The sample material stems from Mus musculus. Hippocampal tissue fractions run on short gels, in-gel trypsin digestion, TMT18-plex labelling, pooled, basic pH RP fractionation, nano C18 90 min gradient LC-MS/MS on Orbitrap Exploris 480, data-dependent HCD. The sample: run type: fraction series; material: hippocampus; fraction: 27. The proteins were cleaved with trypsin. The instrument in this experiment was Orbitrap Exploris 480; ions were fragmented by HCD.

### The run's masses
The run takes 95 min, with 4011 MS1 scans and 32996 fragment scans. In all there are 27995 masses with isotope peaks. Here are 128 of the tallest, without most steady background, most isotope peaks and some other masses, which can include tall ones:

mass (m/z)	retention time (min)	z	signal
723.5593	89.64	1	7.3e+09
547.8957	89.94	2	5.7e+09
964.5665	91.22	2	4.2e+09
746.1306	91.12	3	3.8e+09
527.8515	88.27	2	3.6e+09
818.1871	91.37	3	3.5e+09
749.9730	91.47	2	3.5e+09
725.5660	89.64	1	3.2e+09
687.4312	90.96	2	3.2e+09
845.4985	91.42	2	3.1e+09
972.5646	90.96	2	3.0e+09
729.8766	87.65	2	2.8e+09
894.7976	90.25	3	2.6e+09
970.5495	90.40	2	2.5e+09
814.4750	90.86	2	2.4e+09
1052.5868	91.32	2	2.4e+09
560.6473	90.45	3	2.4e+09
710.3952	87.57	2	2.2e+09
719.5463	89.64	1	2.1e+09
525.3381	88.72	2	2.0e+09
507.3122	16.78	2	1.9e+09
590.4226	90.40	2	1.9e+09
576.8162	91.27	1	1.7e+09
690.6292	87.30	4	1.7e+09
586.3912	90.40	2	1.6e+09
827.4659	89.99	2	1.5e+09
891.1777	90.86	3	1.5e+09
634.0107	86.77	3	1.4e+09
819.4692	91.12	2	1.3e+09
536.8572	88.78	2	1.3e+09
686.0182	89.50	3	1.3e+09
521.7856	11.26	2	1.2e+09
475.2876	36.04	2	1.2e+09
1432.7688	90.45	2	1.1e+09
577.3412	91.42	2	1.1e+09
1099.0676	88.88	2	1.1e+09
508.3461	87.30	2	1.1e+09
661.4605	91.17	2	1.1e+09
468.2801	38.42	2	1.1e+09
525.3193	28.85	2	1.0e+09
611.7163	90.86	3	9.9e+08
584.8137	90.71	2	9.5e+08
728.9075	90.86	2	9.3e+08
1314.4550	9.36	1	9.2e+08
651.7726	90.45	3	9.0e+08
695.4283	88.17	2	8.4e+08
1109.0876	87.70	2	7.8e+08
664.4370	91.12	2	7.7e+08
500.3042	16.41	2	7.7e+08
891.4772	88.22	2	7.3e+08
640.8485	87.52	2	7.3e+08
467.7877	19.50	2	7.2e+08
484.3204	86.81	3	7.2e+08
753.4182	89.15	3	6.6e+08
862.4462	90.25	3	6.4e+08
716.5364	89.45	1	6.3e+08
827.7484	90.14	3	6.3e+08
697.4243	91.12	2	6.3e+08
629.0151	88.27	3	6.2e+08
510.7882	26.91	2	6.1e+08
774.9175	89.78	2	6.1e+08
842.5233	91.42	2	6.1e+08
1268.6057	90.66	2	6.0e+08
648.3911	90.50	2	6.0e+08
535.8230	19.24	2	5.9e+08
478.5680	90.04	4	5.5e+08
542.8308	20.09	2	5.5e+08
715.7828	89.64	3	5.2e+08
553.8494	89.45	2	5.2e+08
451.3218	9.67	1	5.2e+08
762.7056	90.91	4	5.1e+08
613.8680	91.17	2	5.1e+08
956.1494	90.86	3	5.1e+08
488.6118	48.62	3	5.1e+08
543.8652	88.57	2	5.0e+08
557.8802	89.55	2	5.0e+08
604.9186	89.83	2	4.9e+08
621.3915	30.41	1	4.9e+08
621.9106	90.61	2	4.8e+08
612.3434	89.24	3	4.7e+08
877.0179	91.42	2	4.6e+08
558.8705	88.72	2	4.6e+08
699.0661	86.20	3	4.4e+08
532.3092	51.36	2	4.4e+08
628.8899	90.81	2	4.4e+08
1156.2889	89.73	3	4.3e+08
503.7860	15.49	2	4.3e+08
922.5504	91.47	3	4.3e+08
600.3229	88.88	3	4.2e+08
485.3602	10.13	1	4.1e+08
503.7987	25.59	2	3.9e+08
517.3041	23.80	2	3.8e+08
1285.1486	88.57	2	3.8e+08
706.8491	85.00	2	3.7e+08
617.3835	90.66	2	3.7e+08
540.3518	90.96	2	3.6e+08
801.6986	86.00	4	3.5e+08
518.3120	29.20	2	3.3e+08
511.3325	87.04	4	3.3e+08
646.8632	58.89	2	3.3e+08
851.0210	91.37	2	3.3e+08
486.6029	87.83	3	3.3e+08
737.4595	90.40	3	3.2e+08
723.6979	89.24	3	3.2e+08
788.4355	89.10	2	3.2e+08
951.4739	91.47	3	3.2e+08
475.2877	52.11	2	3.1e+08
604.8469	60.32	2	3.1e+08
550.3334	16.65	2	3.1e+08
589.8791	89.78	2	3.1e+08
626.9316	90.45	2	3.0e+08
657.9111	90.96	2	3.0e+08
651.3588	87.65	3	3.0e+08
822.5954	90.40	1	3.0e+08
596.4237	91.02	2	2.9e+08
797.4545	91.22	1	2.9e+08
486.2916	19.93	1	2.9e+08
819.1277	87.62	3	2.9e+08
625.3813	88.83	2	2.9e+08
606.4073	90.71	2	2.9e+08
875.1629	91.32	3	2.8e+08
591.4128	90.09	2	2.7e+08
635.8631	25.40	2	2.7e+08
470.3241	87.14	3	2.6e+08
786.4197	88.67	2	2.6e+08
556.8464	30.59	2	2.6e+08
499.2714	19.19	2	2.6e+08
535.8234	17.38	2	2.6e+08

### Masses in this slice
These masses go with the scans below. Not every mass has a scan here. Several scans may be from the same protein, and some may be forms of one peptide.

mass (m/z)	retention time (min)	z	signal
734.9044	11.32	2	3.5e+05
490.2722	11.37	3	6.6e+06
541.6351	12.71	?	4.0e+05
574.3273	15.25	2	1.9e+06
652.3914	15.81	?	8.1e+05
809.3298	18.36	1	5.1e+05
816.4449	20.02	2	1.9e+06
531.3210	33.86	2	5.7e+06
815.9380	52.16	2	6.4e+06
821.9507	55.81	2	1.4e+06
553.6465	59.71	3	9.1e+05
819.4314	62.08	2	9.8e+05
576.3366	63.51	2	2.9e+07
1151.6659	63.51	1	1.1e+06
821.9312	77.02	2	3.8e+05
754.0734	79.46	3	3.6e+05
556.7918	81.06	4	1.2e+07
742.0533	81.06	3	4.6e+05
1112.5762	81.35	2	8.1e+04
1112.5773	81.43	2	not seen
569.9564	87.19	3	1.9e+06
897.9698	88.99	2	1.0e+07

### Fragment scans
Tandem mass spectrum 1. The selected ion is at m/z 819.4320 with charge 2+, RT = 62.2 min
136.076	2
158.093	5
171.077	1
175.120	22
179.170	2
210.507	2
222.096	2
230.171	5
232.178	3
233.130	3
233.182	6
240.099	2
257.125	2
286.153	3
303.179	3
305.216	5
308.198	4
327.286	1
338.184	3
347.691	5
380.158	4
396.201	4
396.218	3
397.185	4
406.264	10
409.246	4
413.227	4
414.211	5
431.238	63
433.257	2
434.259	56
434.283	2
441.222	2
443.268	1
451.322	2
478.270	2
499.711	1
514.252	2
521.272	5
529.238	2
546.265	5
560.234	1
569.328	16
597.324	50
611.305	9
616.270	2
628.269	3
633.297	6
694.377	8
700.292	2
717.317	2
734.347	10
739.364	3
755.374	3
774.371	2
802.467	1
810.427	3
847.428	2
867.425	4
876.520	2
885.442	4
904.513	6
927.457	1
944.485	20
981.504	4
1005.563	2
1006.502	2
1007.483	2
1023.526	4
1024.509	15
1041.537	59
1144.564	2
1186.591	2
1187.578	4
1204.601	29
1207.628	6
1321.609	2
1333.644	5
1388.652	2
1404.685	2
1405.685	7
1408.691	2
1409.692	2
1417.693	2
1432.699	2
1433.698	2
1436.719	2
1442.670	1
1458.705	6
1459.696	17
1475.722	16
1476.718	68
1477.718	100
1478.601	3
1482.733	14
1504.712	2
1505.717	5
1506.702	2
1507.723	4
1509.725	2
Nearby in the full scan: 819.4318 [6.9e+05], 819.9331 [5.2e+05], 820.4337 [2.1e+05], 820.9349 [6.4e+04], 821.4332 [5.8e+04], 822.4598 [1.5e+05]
Proposed peptides:
1) [TMTpro]-EYPPITSDQQR	0.99
Peak annotations: 175.120 [y(1)], 303.179 [y(2)], 431.238 [y(3)], 546.265 [y(4)], 633.297 [y(5)], 734.347 [y(6)], 847.428 [y(7)], 944.485 [y(8)], 1041.537 [y(9)], 521.272 [y(9)++], 1204.601 [y(10)], 434.259 [b(1)], 597.324 [b(2)], 694.377 [b(3)], 904.513 [b(5)], 1005.563 [b(6)], 1207.628 [b(8)], 158.093 [y(1)-NH3], 286.153 [y(2)-NH3], 413.227 [y(3)-H2O], 414.211 [y(3)-NH3], 529.238 [y(4)-NH3], 616.270 [y(5)-NH3], 717.317 [y(6)-NH3], 927.457 [y(8)-NH3], 1023.526 [y(9)-H2O], 1024.509 [y(9)-NH3], 1186.591 [y(10)-H2O], 1187.578 [y(10)-NH3], 406.264 [a(1)], 569.328 [a(2)], 876.520 [a(5)], 810.427 [p-H2O++], 257.125 [int. QQ], 308.198 [int. PPI], 409.246 [int. PPIT], 514.252 [int. PITSD], 611.305 [int. PPITSD], 136.076 [immonium Y], 305.216 [whole tag]

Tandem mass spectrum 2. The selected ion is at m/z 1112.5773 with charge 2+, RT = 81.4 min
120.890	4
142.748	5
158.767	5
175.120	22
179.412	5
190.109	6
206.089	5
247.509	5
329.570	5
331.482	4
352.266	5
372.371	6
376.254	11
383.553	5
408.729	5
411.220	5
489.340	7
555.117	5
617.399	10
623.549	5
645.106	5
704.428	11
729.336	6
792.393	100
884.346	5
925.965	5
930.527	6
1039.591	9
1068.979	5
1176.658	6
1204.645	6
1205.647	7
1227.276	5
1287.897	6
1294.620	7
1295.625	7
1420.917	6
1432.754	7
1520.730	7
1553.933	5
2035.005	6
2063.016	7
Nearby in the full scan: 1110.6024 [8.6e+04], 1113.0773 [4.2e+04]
Proposed peptides:
1) [TMTpro]-ALQSPEHHIDPIYEDR	0.99
Peak annotations: 175.120 [y(1)], 792.393 [y(6)], 1294.620 [y(10)], 1520.730 [y(12)], 376.254 [b(1)], 489.340 [b(2)], 617.399 [b(3)], 704.428 [b(4)], 930.527 [b(6)], 1204.645 [b(8)], 1432.754 [b(10)], 1176.658 [a(8)], 729.336 [int. PEHHID], 1205.647 [b(8) iso1], 1295.625 [y(10) iso1]

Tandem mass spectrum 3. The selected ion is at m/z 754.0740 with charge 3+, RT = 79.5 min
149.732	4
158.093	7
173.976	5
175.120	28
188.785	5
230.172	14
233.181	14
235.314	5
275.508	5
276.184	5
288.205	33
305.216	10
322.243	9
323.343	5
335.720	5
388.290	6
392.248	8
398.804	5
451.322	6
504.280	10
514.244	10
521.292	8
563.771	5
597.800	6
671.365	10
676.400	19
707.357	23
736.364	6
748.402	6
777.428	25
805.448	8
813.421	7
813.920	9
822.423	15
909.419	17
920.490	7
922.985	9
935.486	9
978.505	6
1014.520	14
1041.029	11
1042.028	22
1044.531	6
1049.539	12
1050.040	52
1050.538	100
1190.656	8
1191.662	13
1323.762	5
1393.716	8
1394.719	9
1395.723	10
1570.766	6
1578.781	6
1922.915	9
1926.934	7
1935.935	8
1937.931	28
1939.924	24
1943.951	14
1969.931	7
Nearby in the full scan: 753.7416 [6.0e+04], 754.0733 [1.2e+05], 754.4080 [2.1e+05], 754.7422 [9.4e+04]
Proposed peptides:
1) [TMTpro]-SEADSDK[TMTpro]NSTISELR	0.99
Peak annotations: 175.120 [y(1)], 288.205 [y(2)], 504.280 [y(4)], 805.448 [y(7)], 676.400 [y(9)++], 777.428 [y(11)++], 392.248 [b(1)], 521.292 [b(2)], 707.357 [b(4)], 909.419 [b(6)], 671.365 [b(7)++], 822.423 [b(10)++], 158.093 [y(1)-NH3], 813.421 [b(10)-H2O++], 813.920 [b(10)-NH3++], 748.402 [p-NH3+++], 305.216 [whole tag]

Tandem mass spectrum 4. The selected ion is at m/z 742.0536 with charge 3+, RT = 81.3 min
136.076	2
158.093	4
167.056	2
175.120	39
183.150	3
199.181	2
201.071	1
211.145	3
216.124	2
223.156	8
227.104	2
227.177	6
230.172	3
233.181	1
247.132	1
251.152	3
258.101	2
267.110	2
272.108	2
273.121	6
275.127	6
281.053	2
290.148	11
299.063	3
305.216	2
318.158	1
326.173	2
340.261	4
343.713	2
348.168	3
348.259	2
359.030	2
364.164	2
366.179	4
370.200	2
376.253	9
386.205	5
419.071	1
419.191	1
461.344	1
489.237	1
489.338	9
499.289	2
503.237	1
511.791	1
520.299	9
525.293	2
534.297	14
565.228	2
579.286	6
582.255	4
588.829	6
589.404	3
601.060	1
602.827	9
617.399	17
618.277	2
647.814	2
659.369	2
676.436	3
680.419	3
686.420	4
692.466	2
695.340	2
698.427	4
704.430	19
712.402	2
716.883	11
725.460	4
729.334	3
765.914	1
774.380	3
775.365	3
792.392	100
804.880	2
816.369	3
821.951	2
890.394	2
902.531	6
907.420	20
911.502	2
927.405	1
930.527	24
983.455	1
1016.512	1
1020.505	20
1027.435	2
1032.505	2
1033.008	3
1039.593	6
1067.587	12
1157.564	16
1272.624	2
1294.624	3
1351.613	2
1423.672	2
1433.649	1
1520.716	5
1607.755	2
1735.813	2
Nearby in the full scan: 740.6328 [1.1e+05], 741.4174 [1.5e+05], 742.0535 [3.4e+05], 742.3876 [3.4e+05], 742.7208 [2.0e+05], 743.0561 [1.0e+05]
The same neutral mass as scan 2, at another charge and at about the same time. Recurring here: that scan's b(2), b(3), b(4), b(6), y(1), y(6), y(10) and y(12).
Proposed peptides:
1) [TMTpro]-ALQSPEHHIDPIYEDR	0.99
Peak annotations: 175.120 [y(1)], 290.148 [y(2)], 419.191 [y(3)], 582.255 [y(4)], 695.340 [y(5)], 792.392 [y(6)], 907.420 [y(7)], 1020.505 [y(8)], 1157.564 [y(9)], 579.286 [y(9)++], 1294.624 [y(10)], 647.814 [y(10)++], 1423.672 [y(11)], 1520.716 [y(12)], 1607.755 [y(13)], 1735.813 [y(14)], 376.253 [b(1)], 489.338 [b(2)], 617.399 [b(3)], 704.430 [b(4)], 930.527 [b(6)], 1067.587 [b(7)], 534.297 [b(7)++], 602.827 [b(8)++], 659.369 [b(9)++], 716.883 [b(10)++], 821.951 [b(12)++], 158.093 [y(1)-NH3], 273.121 [y(2)-NH3], 565.228 [y(4)-NH3], 774.380 [y(6)-H2O], 775.365 [y(6)-NH3], 890.394 [y(7)-NH3], 686.420 [b(4)-H2O], 525.293 [b(7)-H2O++], 1016.512 [b(15)-H2O++], 348.259 [a(1)], 461.344 [a(2)], 589.404 [a(3)], 676.436 [a(4)], 902.531 [a(6)], 1039.593 [a(7)], 183.150 [int. PI-CO], 211.145 [int. PI], 223.156 [int. HI-CO], 227.104 [int. PE], 247.132 [int. HH-CO], 251.152 [int. HI], 267.110 [int. EH], 275.127 [int. HH], 326.173 [int. IDP], 364.164 [int. PEH], 366.179 [int. HID], 489.237 [int. DPIY], 503.237 [int. HHID], 618.277 [int. PIYED], 729.334 [int. PEHHID], 136.076 [immonium Y], 305.216 [whole tag]

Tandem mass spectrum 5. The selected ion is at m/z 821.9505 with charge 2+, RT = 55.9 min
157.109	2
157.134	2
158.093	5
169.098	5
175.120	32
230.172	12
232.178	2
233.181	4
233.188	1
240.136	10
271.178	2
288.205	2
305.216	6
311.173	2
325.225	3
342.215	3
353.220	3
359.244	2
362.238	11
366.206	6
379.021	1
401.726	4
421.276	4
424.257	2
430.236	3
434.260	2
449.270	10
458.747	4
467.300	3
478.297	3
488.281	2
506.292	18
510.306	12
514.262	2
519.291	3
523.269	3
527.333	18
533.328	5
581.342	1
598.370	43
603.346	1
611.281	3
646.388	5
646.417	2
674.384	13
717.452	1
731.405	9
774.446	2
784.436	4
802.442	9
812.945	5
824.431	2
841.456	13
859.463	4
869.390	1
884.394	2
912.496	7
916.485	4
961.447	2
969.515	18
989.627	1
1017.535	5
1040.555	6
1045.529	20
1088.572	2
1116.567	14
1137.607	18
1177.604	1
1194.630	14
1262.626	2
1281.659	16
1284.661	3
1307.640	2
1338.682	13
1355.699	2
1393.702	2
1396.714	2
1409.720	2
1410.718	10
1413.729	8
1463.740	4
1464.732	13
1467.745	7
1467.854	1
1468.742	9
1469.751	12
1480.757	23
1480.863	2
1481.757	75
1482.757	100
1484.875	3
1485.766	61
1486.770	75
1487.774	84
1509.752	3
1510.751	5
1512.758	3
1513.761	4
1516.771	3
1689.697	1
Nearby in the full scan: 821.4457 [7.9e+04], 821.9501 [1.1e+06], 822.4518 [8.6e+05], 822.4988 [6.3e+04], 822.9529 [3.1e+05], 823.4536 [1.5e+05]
Proposed peptides:
1) [TMTpro]-GSGPAGAGGEAPAALR	0.99
Peak annotations: 175.120 [y(1)], 288.205 [y(2)], 359.244 [y(3)], 527.333 [y(5)], 598.370 [y(6)], 784.436 [y(8)], 841.456 [y(9)], 912.496 [y(10)], 969.515 [y(11)], 1040.555 [y(12)], 1137.607 [y(13)], 1194.630 [y(14)], 1281.659 [y(15)], 362.238 [b(1)], 449.270 [b(2)], 506.292 [b(3)], 603.346 [b(4)], 674.384 [b(5)], 731.405 [b(6)], 802.442 [b(7)], 859.463 [b(8)], 916.485 [b(9)], 1045.529 [b(10)], 1116.567 [b(11)], 1284.661 [b(13)], 1355.699 [b(14)], 157.109 [y(1)-H2O], 158.093 [y(1)-NH3], 271.178 [y(2)-NH3], 342.215 [y(3)-NH3], 510.306 [y(5)-NH3], 581.342 [y(6)-NH3], 824.431 [y(9)-NH3], 1177.604 [y(14)-NH3], 488.281 [b(3)-H2O], 421.276 [a(2)], 478.297 [a(3)], 646.388 [a(5)], 774.446 [a(7)], 1017.535 [a(10)], 1088.572 [a(11)], 812.945 [p-H2O++], 240.136 [int. APA], 311.173 [int. APAA], 353.220 [int. PAAL], 305.216 [whole tag]

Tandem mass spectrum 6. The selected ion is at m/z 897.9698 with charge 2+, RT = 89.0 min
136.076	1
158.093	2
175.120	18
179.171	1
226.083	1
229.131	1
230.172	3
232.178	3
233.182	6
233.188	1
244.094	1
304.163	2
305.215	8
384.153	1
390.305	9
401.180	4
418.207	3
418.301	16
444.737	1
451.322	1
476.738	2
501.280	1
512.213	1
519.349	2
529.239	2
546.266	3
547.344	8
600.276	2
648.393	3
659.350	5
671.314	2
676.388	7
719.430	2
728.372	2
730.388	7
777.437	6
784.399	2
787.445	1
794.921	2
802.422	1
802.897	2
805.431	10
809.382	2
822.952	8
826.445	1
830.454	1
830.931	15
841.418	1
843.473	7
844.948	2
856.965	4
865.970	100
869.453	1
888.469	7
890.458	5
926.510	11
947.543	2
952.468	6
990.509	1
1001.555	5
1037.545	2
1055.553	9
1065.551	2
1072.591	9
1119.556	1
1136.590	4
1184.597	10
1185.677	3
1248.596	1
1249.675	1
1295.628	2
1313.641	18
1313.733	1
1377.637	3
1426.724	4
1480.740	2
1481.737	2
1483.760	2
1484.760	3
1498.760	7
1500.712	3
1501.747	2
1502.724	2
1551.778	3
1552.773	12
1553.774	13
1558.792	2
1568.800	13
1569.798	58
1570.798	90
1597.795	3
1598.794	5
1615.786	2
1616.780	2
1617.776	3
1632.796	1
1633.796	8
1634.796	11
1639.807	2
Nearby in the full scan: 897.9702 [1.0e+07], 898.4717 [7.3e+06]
Proposed peptides:
1) [TMTpro]-IEEEM[Oxidation]LALQNER	0.99
Peak annotations: 175.120 [y(1)], 304.163 [y(2)], 418.207 [y(3)], 546.266 [y(4)], 659.350 [y(5)], 730.388 [y(6)], 843.473 [y(7)], 990.509 [y(8)], 1119.556 [y(9)], 1248.596 [y(10)], 1377.637 [y(11)], 418.301 [b(1)], 547.344 [b(2)], 676.388 [b(3)], 805.431 [b(4)], 952.468 [b(5)], 1065.551 [b(6)], 1136.590 [b(7)], 1249.675 [b(8)], 158.093 [y(1)-NH3], 401.180 [y(3)-NH3], 529.239 [y(4)-NH3], 826.445 [y(7)-NH3], 926.510 [y(8)-CH4SO], 1055.553 [y(9)-CH4SO], 1184.597 [y(10)-CH4SO], 1313.641 [y(11)-CH4SO], 888.469 [b(5)-CH4SO], 1001.555 [b(6)-CH4SO], 1072.591 [b(7)-CH4SO], 1185.677 [b(8)-CH4SO], 1313.733 [b(9)-CH4SO], 390.305 [a(1)], 519.349 [a(2)], 648.393 [a(3)], 777.437 [a(4)], 865.970 [p-CH4SO++], 305.215 [whole tag]

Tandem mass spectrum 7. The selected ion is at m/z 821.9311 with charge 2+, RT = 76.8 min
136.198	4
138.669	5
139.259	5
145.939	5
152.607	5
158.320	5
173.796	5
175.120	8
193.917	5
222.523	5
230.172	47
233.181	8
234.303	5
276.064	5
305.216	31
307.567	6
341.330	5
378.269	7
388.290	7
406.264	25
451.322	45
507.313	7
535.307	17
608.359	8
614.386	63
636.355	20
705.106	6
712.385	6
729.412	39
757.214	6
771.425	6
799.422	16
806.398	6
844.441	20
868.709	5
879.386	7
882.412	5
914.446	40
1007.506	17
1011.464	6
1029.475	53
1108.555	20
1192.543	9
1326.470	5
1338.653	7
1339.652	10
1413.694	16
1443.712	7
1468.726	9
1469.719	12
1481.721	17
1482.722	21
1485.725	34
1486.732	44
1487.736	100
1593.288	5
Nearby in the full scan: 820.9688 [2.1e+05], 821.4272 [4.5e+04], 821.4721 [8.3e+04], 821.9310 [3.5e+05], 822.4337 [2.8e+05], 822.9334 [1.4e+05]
Proposed peptides:
1) [TMTpro]-TETYDDYK[TMTpro]	0.99
Peak annotations: 451.322 [y(1)], 614.386 [y(2)], 729.412 [y(3)], 844.441 [y(4)], 1007.506 [y(5)], 1108.555 [y(6)], 406.264 [b(1)], 535.307 [b(2)], 636.355 [b(3)], 799.422 [b(4)], 914.446 [b(5)], 1029.475 [b(6)], 1192.543 [b(7)], 712.385 [y(3)-NH3], 1011.464 [b(6)-H2O], 378.269 [a(1)], 507.313 [a(2)], 608.359 [a(3)], 771.425 [a(4)], 305.216 [whole tag]

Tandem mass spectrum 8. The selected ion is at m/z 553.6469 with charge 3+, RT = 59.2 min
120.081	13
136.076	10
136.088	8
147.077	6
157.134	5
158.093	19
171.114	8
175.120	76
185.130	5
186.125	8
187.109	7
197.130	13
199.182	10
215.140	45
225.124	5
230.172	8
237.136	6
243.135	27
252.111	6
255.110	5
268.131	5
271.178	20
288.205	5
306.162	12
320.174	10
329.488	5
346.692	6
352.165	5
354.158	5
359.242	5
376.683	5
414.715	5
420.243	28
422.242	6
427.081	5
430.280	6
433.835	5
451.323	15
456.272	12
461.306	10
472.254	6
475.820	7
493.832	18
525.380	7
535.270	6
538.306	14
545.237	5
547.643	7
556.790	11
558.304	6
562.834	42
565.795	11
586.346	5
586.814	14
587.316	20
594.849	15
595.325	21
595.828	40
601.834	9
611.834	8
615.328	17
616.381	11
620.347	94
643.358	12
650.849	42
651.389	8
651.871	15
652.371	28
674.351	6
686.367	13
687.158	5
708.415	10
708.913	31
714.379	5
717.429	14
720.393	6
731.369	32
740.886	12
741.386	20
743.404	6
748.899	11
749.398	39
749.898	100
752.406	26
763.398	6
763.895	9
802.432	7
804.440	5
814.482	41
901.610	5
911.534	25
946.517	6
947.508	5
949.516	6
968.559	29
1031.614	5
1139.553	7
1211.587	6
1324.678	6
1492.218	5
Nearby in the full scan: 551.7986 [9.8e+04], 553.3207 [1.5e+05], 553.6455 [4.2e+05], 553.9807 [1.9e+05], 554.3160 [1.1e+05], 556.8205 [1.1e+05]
Proposed peptides:
1) [TMTpro]-DDRGPPTSVAALR	0.99
Peak annotations: 175.120 [y(1)], 288.205 [y(2)], 359.242 [y(3)], 430.280 [y(4)], 616.381 [y(6)], 717.429 [y(7)], 814.482 [y(8)], 911.534 [y(9)], 456.272 [y(9)++], 968.559 [y(10)], 562.834 [y(11)++], 620.347 [y(12)++], 420.243 [b(1)], 535.270 [b(2)], 565.795 [b(8)++], 615.328 [b(9)++], 650.849 [b(10)++], 686.367 [b(11)++], 158.093 [y(1)-NH3], 271.178 [y(2)-NH3], 611.834 [y(12)-NH3++], 674.351 [b(3)-NH3], 731.369 [b(4)-NH3], 414.715 [b(5)-NH3++], 556.790 [b(8)-H2O++], 547.643 [p-H2O+++]

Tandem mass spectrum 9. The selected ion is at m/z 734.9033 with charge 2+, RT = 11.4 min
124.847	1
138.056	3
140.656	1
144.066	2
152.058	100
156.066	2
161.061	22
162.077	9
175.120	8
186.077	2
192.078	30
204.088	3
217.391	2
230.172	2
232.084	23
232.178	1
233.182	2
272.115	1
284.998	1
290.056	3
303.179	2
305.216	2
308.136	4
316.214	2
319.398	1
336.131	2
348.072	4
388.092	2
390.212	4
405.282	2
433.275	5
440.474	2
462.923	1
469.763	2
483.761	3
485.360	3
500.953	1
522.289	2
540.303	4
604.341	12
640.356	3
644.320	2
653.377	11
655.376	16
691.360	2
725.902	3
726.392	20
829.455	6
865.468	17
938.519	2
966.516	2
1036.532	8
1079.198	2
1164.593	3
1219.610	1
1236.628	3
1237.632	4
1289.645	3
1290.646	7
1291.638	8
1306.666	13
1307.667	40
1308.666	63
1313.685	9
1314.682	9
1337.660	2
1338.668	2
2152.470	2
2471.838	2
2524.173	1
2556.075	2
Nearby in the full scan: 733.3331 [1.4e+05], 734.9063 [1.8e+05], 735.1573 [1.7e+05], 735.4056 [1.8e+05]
Proposed peptides:
1) [TMTpro]-QGNPQHLSQR	0.99
Peak annotations: 175.120 [y(1)], 303.179 [y(2)], 390.212 [y(3)], 640.356 [y(5)], 865.468 [y(7)], 1036.532 [y(9)], 433.275 [b(1)], 604.341 [b(3)], 829.455 [b(5)], 966.516 [b(6)], 483.761 [b(6)++], 540.303 [b(7)++], 405.282 [a(1)], 938.519 [a(6)], 725.902 [p-H2O++], 726.392 [p-NH3++], 305.216 [whole tag]

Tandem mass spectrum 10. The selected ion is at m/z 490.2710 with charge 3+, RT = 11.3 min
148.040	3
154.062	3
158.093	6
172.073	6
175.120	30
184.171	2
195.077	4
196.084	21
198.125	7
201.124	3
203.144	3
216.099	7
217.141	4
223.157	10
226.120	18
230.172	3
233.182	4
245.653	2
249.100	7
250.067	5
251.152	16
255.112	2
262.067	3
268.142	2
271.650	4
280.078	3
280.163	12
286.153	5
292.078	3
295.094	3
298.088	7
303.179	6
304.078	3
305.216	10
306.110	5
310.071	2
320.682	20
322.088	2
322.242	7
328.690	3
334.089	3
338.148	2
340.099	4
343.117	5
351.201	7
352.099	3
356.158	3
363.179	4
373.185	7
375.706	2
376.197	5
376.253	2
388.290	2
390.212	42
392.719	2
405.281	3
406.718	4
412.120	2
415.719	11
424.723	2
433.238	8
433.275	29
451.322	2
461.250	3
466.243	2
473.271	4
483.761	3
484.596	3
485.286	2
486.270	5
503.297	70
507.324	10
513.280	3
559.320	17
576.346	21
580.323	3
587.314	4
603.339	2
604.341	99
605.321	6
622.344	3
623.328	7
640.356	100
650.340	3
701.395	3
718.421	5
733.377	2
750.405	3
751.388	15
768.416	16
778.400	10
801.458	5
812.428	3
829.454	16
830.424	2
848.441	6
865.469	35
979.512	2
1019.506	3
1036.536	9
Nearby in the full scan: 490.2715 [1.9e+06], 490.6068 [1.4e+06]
Same neutral mass as scan 9, in a different charge state and at about the same time. The peaks in common include scan 9's b(5), b(6)++, y(1), y(2), y(3), y(5), y(7) and y(9).
Proposed peptides:
1) [TMTpro]-QGNPQHLSQR	0.99
Peak annotations: 175.120 [y(1)], 303.179 [y(2)], 390.212 [y(3)], 503.297 [y(4)], 640.356 [y(5)], 320.682 [y(5)++], 768.416 [y(6)], 865.469 [y(7)], 433.238 [y(7)++], 979.512 [y(8)], 1036.536 [y(9)], 433.275 [b(1)], 604.341 [b(3)], 701.395 [b(4)], 829.454 [b(5)], 483.761 [b(6)++], 158.093 [y(1)-NH3], 286.153 [y(2)-NH3], 373.185 [y(3)-NH3], 485.286 [y(4)-H2O], 486.270 [y(4)-NH3], 622.344 [y(5)-H2O], 623.328 [y(5)-NH3], 750.405 [y(6)-H2O], 751.388 [y(6)-NH3], 375.706 [y(6)-H2O++], 376.197 [y(6)-NH3++], 848.441 [y(7)-NH3], 424.723 [y(7)-NH3++], 1019.506 [y(9)-NH3], 473.271 [b(2)-NH3], 587.314 [b(3)-NH3], 812.428 [b(5)-NH3], 405.281 [a(1)], 576.346 [a(3)], 801.458 [a(5)], 484.596 [p-NH3+++], 172.073 [int. GN], 198.125 [int. PQ-CO], 201.124 [int. LS], 216.099 [int. SQ], 223.157 [int. HL-CO], 226.120 [int. PQ], 251.152 [int. HL], 363.179 [int. PQH], 466.243 [int. QHLS], 305.216 [whole tag]

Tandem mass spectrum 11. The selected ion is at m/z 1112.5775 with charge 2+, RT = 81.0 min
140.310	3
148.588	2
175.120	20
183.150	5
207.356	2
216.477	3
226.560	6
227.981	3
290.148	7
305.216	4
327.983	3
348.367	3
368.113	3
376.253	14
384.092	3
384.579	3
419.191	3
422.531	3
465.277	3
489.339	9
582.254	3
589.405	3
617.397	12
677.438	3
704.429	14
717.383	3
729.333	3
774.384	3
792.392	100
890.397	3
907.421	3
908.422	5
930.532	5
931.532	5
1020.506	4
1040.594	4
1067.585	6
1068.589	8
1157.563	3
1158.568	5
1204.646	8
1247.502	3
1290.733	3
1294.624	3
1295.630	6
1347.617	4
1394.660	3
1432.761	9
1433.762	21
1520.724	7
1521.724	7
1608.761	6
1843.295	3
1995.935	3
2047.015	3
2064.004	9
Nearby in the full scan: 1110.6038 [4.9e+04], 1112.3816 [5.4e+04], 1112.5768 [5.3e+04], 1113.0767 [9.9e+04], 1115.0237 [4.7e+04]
The same precursor as scan 2 and at about the same time. Recurring here: that scan's b(4), b(6), b(8), b(10), y(1), y(6), y(10) and y(12).
Proposed peptides:
1) [TMTpro]-ALQSPEHHIDPIYEDR	0.99
Peak annotations: 175.120 [y(1)], 290.148 [y(2)], 419.191 [y(3)], 582.254 [y(4)], 792.392 [y(6)], 907.421 [y(7)], 1020.506 [y(8)], 1157.563 [y(9)], 1294.624 [y(10)], 1520.724 [y(12)], 376.253 [b(1)], 489.339 [b(2)], 617.397 [b(3)], 704.429 [b(4)], 930.532 [b(6)], 1067.585 [b(7)], 1204.646 [b(8)], 1432.761 [b(10)], 774.384 [y(6)-H2O], 890.397 [y(7)-NH3], 589.405 [a(3)], 729.333 [int. PEHHID], 305.216 [whole tag], 931.532 [b(6) iso1], 1068.589 [b(7) iso1], 1521.724 [y(12) iso1]

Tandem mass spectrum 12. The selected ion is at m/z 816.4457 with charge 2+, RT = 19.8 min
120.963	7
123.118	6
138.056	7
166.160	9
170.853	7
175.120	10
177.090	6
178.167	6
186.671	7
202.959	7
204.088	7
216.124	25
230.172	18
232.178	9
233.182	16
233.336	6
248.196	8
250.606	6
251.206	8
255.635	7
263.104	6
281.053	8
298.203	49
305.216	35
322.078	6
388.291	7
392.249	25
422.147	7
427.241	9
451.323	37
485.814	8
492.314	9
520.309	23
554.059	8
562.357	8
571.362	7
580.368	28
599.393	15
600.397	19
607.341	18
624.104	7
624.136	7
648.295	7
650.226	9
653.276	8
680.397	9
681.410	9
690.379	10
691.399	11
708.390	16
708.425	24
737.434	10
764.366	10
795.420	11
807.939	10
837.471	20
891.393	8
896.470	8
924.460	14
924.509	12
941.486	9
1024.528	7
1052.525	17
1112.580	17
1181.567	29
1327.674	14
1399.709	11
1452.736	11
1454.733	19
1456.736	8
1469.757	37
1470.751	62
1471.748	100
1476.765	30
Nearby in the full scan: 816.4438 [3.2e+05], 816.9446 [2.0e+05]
Proposed peptides:
1) [TMTpro]-SQSTSEQEK[TMTpro]	0.99
Peak annotations: 451.323 [y(1)], 580.368 [y(2)], 708.425 [y(3)], 837.471 [y(4)], 924.509 [y(5)], 1112.580 [y(7)], 392.249 [b(1)], 520.309 [b(2)], 607.341 [b(3)], 708.390 [b(4)], 795.420 [b(5)], 924.460 [b(6)], 1052.525 [b(7)], 1181.567 [b(8)], 562.357 [y(2)-H2O], 691.399 [y(3)-NH3], 690.379 [b(4)-H2O], 492.314 [a(2)], 680.397 [a(4)], 896.470 [a(6)], 1024.528 [a(7)], 807.939 [p-NH3++], 305.216 [whole tag]

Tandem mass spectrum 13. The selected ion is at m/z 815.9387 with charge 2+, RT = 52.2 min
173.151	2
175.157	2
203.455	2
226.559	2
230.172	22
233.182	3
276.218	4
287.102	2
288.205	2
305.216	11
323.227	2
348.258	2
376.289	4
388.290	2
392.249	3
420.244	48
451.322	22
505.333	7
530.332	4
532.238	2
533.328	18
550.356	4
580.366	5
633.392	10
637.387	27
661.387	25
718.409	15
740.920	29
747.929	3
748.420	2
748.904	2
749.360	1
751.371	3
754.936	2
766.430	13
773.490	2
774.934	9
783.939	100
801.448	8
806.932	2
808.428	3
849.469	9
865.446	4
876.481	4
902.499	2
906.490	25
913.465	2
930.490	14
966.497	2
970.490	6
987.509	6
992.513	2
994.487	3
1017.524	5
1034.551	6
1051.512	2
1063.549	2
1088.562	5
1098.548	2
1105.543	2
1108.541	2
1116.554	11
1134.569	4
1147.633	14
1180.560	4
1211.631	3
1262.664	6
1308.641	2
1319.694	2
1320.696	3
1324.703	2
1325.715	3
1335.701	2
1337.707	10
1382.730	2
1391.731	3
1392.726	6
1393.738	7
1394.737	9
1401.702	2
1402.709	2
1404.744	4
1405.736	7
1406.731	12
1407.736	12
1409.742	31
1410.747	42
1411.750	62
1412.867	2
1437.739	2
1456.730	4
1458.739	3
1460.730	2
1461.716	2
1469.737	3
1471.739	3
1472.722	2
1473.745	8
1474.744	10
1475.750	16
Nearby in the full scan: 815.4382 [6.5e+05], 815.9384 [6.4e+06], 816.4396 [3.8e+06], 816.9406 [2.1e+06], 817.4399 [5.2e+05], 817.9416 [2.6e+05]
Proposed peptides:
1) [TMTpro]-DLQGM[Oxidation]EGEK[TMTpro]	0.99
Peak annotations: 451.322 [y(1)], 580.366 [y(2)], 637.387 [y(3)], 766.430 [y(4)], 913.465 [y(5)], 970.490 [y(6)], 1098.548 [y(7)], 1211.631 [y(8)], 420.244 [b(1)], 533.328 [b(2)], 661.387 [b(3)], 718.409 [b(4)], 865.446 [b(5)], 994.487 [b(6)], 1051.512 [b(7)], 1180.560 [b(8)], 748.420 [y(4)-H2O], 849.469 [y(5)-CH4SO], 906.490 [y(6)-CH4SO], 1034.551 [y(7)-CH4SO], 1147.633 [y(8)-CH4SO], 801.448 [b(5)-CH4SO], 930.490 [b(6)-CH4SO], 987.509 [b(7)-CH4SO], 1116.554 [b(8)-CH4SO], 392.249 [a(1)], 505.333 [a(2)], 633.392 [a(3)], 966.497 [a(6)], 783.939 [p-CH4SO++], 806.932 [p-H2O++], 305.216 [whole tag]

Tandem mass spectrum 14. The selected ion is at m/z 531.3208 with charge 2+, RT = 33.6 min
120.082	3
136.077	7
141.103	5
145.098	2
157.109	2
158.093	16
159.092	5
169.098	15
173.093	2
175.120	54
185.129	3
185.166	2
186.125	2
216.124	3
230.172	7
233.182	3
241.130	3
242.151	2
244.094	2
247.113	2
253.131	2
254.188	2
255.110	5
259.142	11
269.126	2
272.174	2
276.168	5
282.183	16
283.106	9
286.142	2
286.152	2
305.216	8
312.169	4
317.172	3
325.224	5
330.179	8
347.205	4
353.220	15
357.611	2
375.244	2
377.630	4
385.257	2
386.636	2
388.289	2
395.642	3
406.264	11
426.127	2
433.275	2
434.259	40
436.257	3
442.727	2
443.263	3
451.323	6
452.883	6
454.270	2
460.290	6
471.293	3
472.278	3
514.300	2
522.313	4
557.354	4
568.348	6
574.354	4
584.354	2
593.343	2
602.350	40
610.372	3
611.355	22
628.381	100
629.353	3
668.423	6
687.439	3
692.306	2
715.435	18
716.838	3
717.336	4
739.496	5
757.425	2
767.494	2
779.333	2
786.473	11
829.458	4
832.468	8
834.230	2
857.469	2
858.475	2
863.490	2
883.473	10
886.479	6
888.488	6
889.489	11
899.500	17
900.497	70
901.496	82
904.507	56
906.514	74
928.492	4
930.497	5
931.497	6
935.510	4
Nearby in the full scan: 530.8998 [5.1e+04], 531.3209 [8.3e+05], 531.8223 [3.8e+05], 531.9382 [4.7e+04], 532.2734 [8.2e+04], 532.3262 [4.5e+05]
Proposed peptides:
1) [TMTpro]-EPALATR	0.99
Peak annotations: 175.120 [y(1)], 276.168 [y(2)], 347.205 [y(3)], 460.290 [y(4)], 628.381 [y(6)], 434.259 [b(1)], 602.350 [b(3)], 715.435 [b(4)], 786.473 [b(5)], 157.109 [y(1)-H2O], 158.093 [y(1)-NH3], 259.142 [y(2)-NH3], 330.179 [y(3)-NH3], 443.263 [y(4)-NH3], 514.300 [y(5)-NH3], 610.372 [y(6)-H2O], 611.355 [y(6)-NH3], 406.264 [a(1)], 574.354 [a(3)], 687.439 [a(4)], 522.313 [p-H2O++], 282.183 [int. PAL], 353.220 [int. PALA], 454.270 [int. PALAT], 305.216 [whole tag]

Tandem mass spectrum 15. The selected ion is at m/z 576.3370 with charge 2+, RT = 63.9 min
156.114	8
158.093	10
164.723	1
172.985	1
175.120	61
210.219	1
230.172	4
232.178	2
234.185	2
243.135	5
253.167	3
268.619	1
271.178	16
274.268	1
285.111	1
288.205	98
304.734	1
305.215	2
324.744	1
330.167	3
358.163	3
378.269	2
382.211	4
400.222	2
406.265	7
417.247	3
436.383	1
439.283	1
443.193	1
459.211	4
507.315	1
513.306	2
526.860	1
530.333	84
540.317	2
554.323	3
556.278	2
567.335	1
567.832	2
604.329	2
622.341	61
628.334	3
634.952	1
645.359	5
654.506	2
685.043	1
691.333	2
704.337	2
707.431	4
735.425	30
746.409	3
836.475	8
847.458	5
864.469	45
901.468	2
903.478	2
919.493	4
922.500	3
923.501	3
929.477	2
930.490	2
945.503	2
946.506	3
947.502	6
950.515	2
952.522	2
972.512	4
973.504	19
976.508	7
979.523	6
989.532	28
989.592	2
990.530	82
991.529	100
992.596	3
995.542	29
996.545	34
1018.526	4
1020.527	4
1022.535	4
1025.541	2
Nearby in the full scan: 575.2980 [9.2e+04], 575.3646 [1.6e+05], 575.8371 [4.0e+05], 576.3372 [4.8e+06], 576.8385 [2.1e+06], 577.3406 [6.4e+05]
Proposed peptides:
1) [TMTpro]-TTDLEIR	0.99
Peak annotations: 175.120 [y(1)], 288.205 [y(2)], 417.247 [y(3)], 530.333 [y(4)], 645.359 [y(5)], 746.409 [y(6)], 406.265 [b(1)], 507.315 [b(2)], 622.341 [b(3)], 735.425 [b(4)], 864.469 [b(5)], 158.093 [y(1)-NH3], 271.178 [y(2)-NH3], 400.222 [y(3)-NH3], 513.306 [y(4)-NH3], 628.334 [y(5)-NH3], 604.329 [b(3)-H2O], 378.269 [a(1)], 707.431 [a(4)], 836.475 [a(5)], 567.335 [p-H2O++], 243.135 [int. LE], 330.167 [int. TDL], 358.163 [int. DLE], 459.211 [int. TDLE], 305.215 [whole tag]

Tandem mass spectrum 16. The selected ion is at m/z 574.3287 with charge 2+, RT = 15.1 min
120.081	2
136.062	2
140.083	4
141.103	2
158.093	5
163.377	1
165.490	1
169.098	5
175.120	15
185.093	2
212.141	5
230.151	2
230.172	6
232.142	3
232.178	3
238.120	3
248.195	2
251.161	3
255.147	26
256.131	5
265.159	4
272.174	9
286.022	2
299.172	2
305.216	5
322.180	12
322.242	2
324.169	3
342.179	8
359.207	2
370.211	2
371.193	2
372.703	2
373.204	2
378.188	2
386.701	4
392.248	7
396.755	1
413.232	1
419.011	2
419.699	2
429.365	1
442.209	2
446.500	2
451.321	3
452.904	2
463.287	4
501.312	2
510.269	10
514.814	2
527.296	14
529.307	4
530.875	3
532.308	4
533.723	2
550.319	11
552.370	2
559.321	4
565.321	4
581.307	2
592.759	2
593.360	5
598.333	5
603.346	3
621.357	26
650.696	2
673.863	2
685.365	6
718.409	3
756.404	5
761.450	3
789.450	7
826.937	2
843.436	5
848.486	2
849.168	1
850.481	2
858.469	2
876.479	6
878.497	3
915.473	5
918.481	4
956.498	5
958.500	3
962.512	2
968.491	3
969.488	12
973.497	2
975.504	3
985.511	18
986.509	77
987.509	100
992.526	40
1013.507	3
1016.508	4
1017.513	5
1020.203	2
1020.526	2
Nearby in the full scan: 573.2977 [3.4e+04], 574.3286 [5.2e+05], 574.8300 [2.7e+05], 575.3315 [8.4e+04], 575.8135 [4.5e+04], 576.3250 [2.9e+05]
Proposed peptides:
1) [TMTpro]-SASAPASPR	0.99
Peak annotations: 175.120 [y(1)], 272.174 [y(2)], 359.207 [y(3)], 527.296 [y(5)], 598.333 [y(6)], 685.365 [y(7)], 756.404 [y(8)], 392.248 [b(1)], 463.287 [b(2)], 550.319 [b(3)], 621.357 [b(4)], 718.409 [b(5)], 789.450 [b(6)], 876.479 [b(7)], 158.093 [y(1)-NH3], 255.147 [y(2)-NH3], 342.179 [y(3)-NH3], 510.269 [y(5)-NH3], 581.307 [y(6)-NH3], 532.308 [b(3)-H2O], 603.346 [b(4)-H2O], 858.469 [b(7)-H2O], 593.360 [a(4)], 761.450 [a(6)], 848.486 [a(7)], 565.321 [p-H2O++], 238.120 [int. SAP-H2O], 256.131 [int. SAP], 305.216 [whole tag]

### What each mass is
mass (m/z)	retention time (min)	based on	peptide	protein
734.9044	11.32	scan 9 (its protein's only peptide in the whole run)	[TMTpro]-QGNPQHLSQR	Bcl11b (rests on one peptide)
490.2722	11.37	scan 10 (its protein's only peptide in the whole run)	[TMTpro]-QGNPQHLSQR	Bcl11b (rests on one peptide)
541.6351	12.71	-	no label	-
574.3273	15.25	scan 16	[TMTpro]-SASAPASPR	Ctnnd2
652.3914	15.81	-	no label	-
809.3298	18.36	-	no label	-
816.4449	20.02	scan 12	[TMTpro]-SQSTSEQEK[TMTpro]	Bcr
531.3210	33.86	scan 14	[TMTpro]-EPALATR	Map1s
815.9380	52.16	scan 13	[TMTpro]-DLQGM[Oxidation]EGEK[TMTpro]	Map2
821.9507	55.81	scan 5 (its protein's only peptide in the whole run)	[TMTpro]-GSGPAGAGGEAPAALR	Exosc6 (rests on one peptide)
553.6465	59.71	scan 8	[TMTpro]-DDRGPPTSVAALR	Bcr
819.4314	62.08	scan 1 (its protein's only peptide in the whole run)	[TMTpro]-EYPPITSDQQR	Ocln (rests on one peptide)
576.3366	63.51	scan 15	[TMTpro]-TTDLEIR	Ctnnd2
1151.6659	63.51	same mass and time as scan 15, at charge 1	[TMTpro]-TTDLEIR	Ctnnd2
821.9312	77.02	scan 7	[TMTpro]-TETYDDYK[TMTpro]	Map2
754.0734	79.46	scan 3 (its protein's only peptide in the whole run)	[TMTpro]-SEADSDK[TMTpro]NSTISELR	Dsp (rests on one peptide)
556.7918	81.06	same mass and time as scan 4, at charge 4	[TMTpro]-ALQSPEHHIDPIYEDR	Ctnnd2
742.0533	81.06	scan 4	[TMTpro]-ALQSPEHHIDPIYEDR	Ctnnd2
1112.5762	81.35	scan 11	[TMTpro]-ALQSPEHHIDPIYEDR	Ctnnd2
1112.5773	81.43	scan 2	[TMTpro]-ALQSPEHHIDPIYEDR	Ctnnd2
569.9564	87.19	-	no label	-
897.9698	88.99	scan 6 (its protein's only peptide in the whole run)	[TMTpro]-IEEEM[Oxidation]LALQNER	Taok1 (rests on one peptide)

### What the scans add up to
- Scans 2, 4, 11, 15 and 16: 3 peptides of Catenin delta-2 (Ctnnd2, O35927). These scans cover residues 409-424, 645-651 and 1092-1100 of its 1247 residues.
- Scans 7 and 13: 2 peptides of Microtubule-associated protein 2 (Map2, P20357). These scans cover residues 210-218 and 1371-1378 of its 1828 residues.
- Scans 8 and 12: 2 peptides of Breakpoint cluster region protein (Bcr, Q6PAJ1). These scans cover residues 143-155 and 301-309 of its 1270 residues.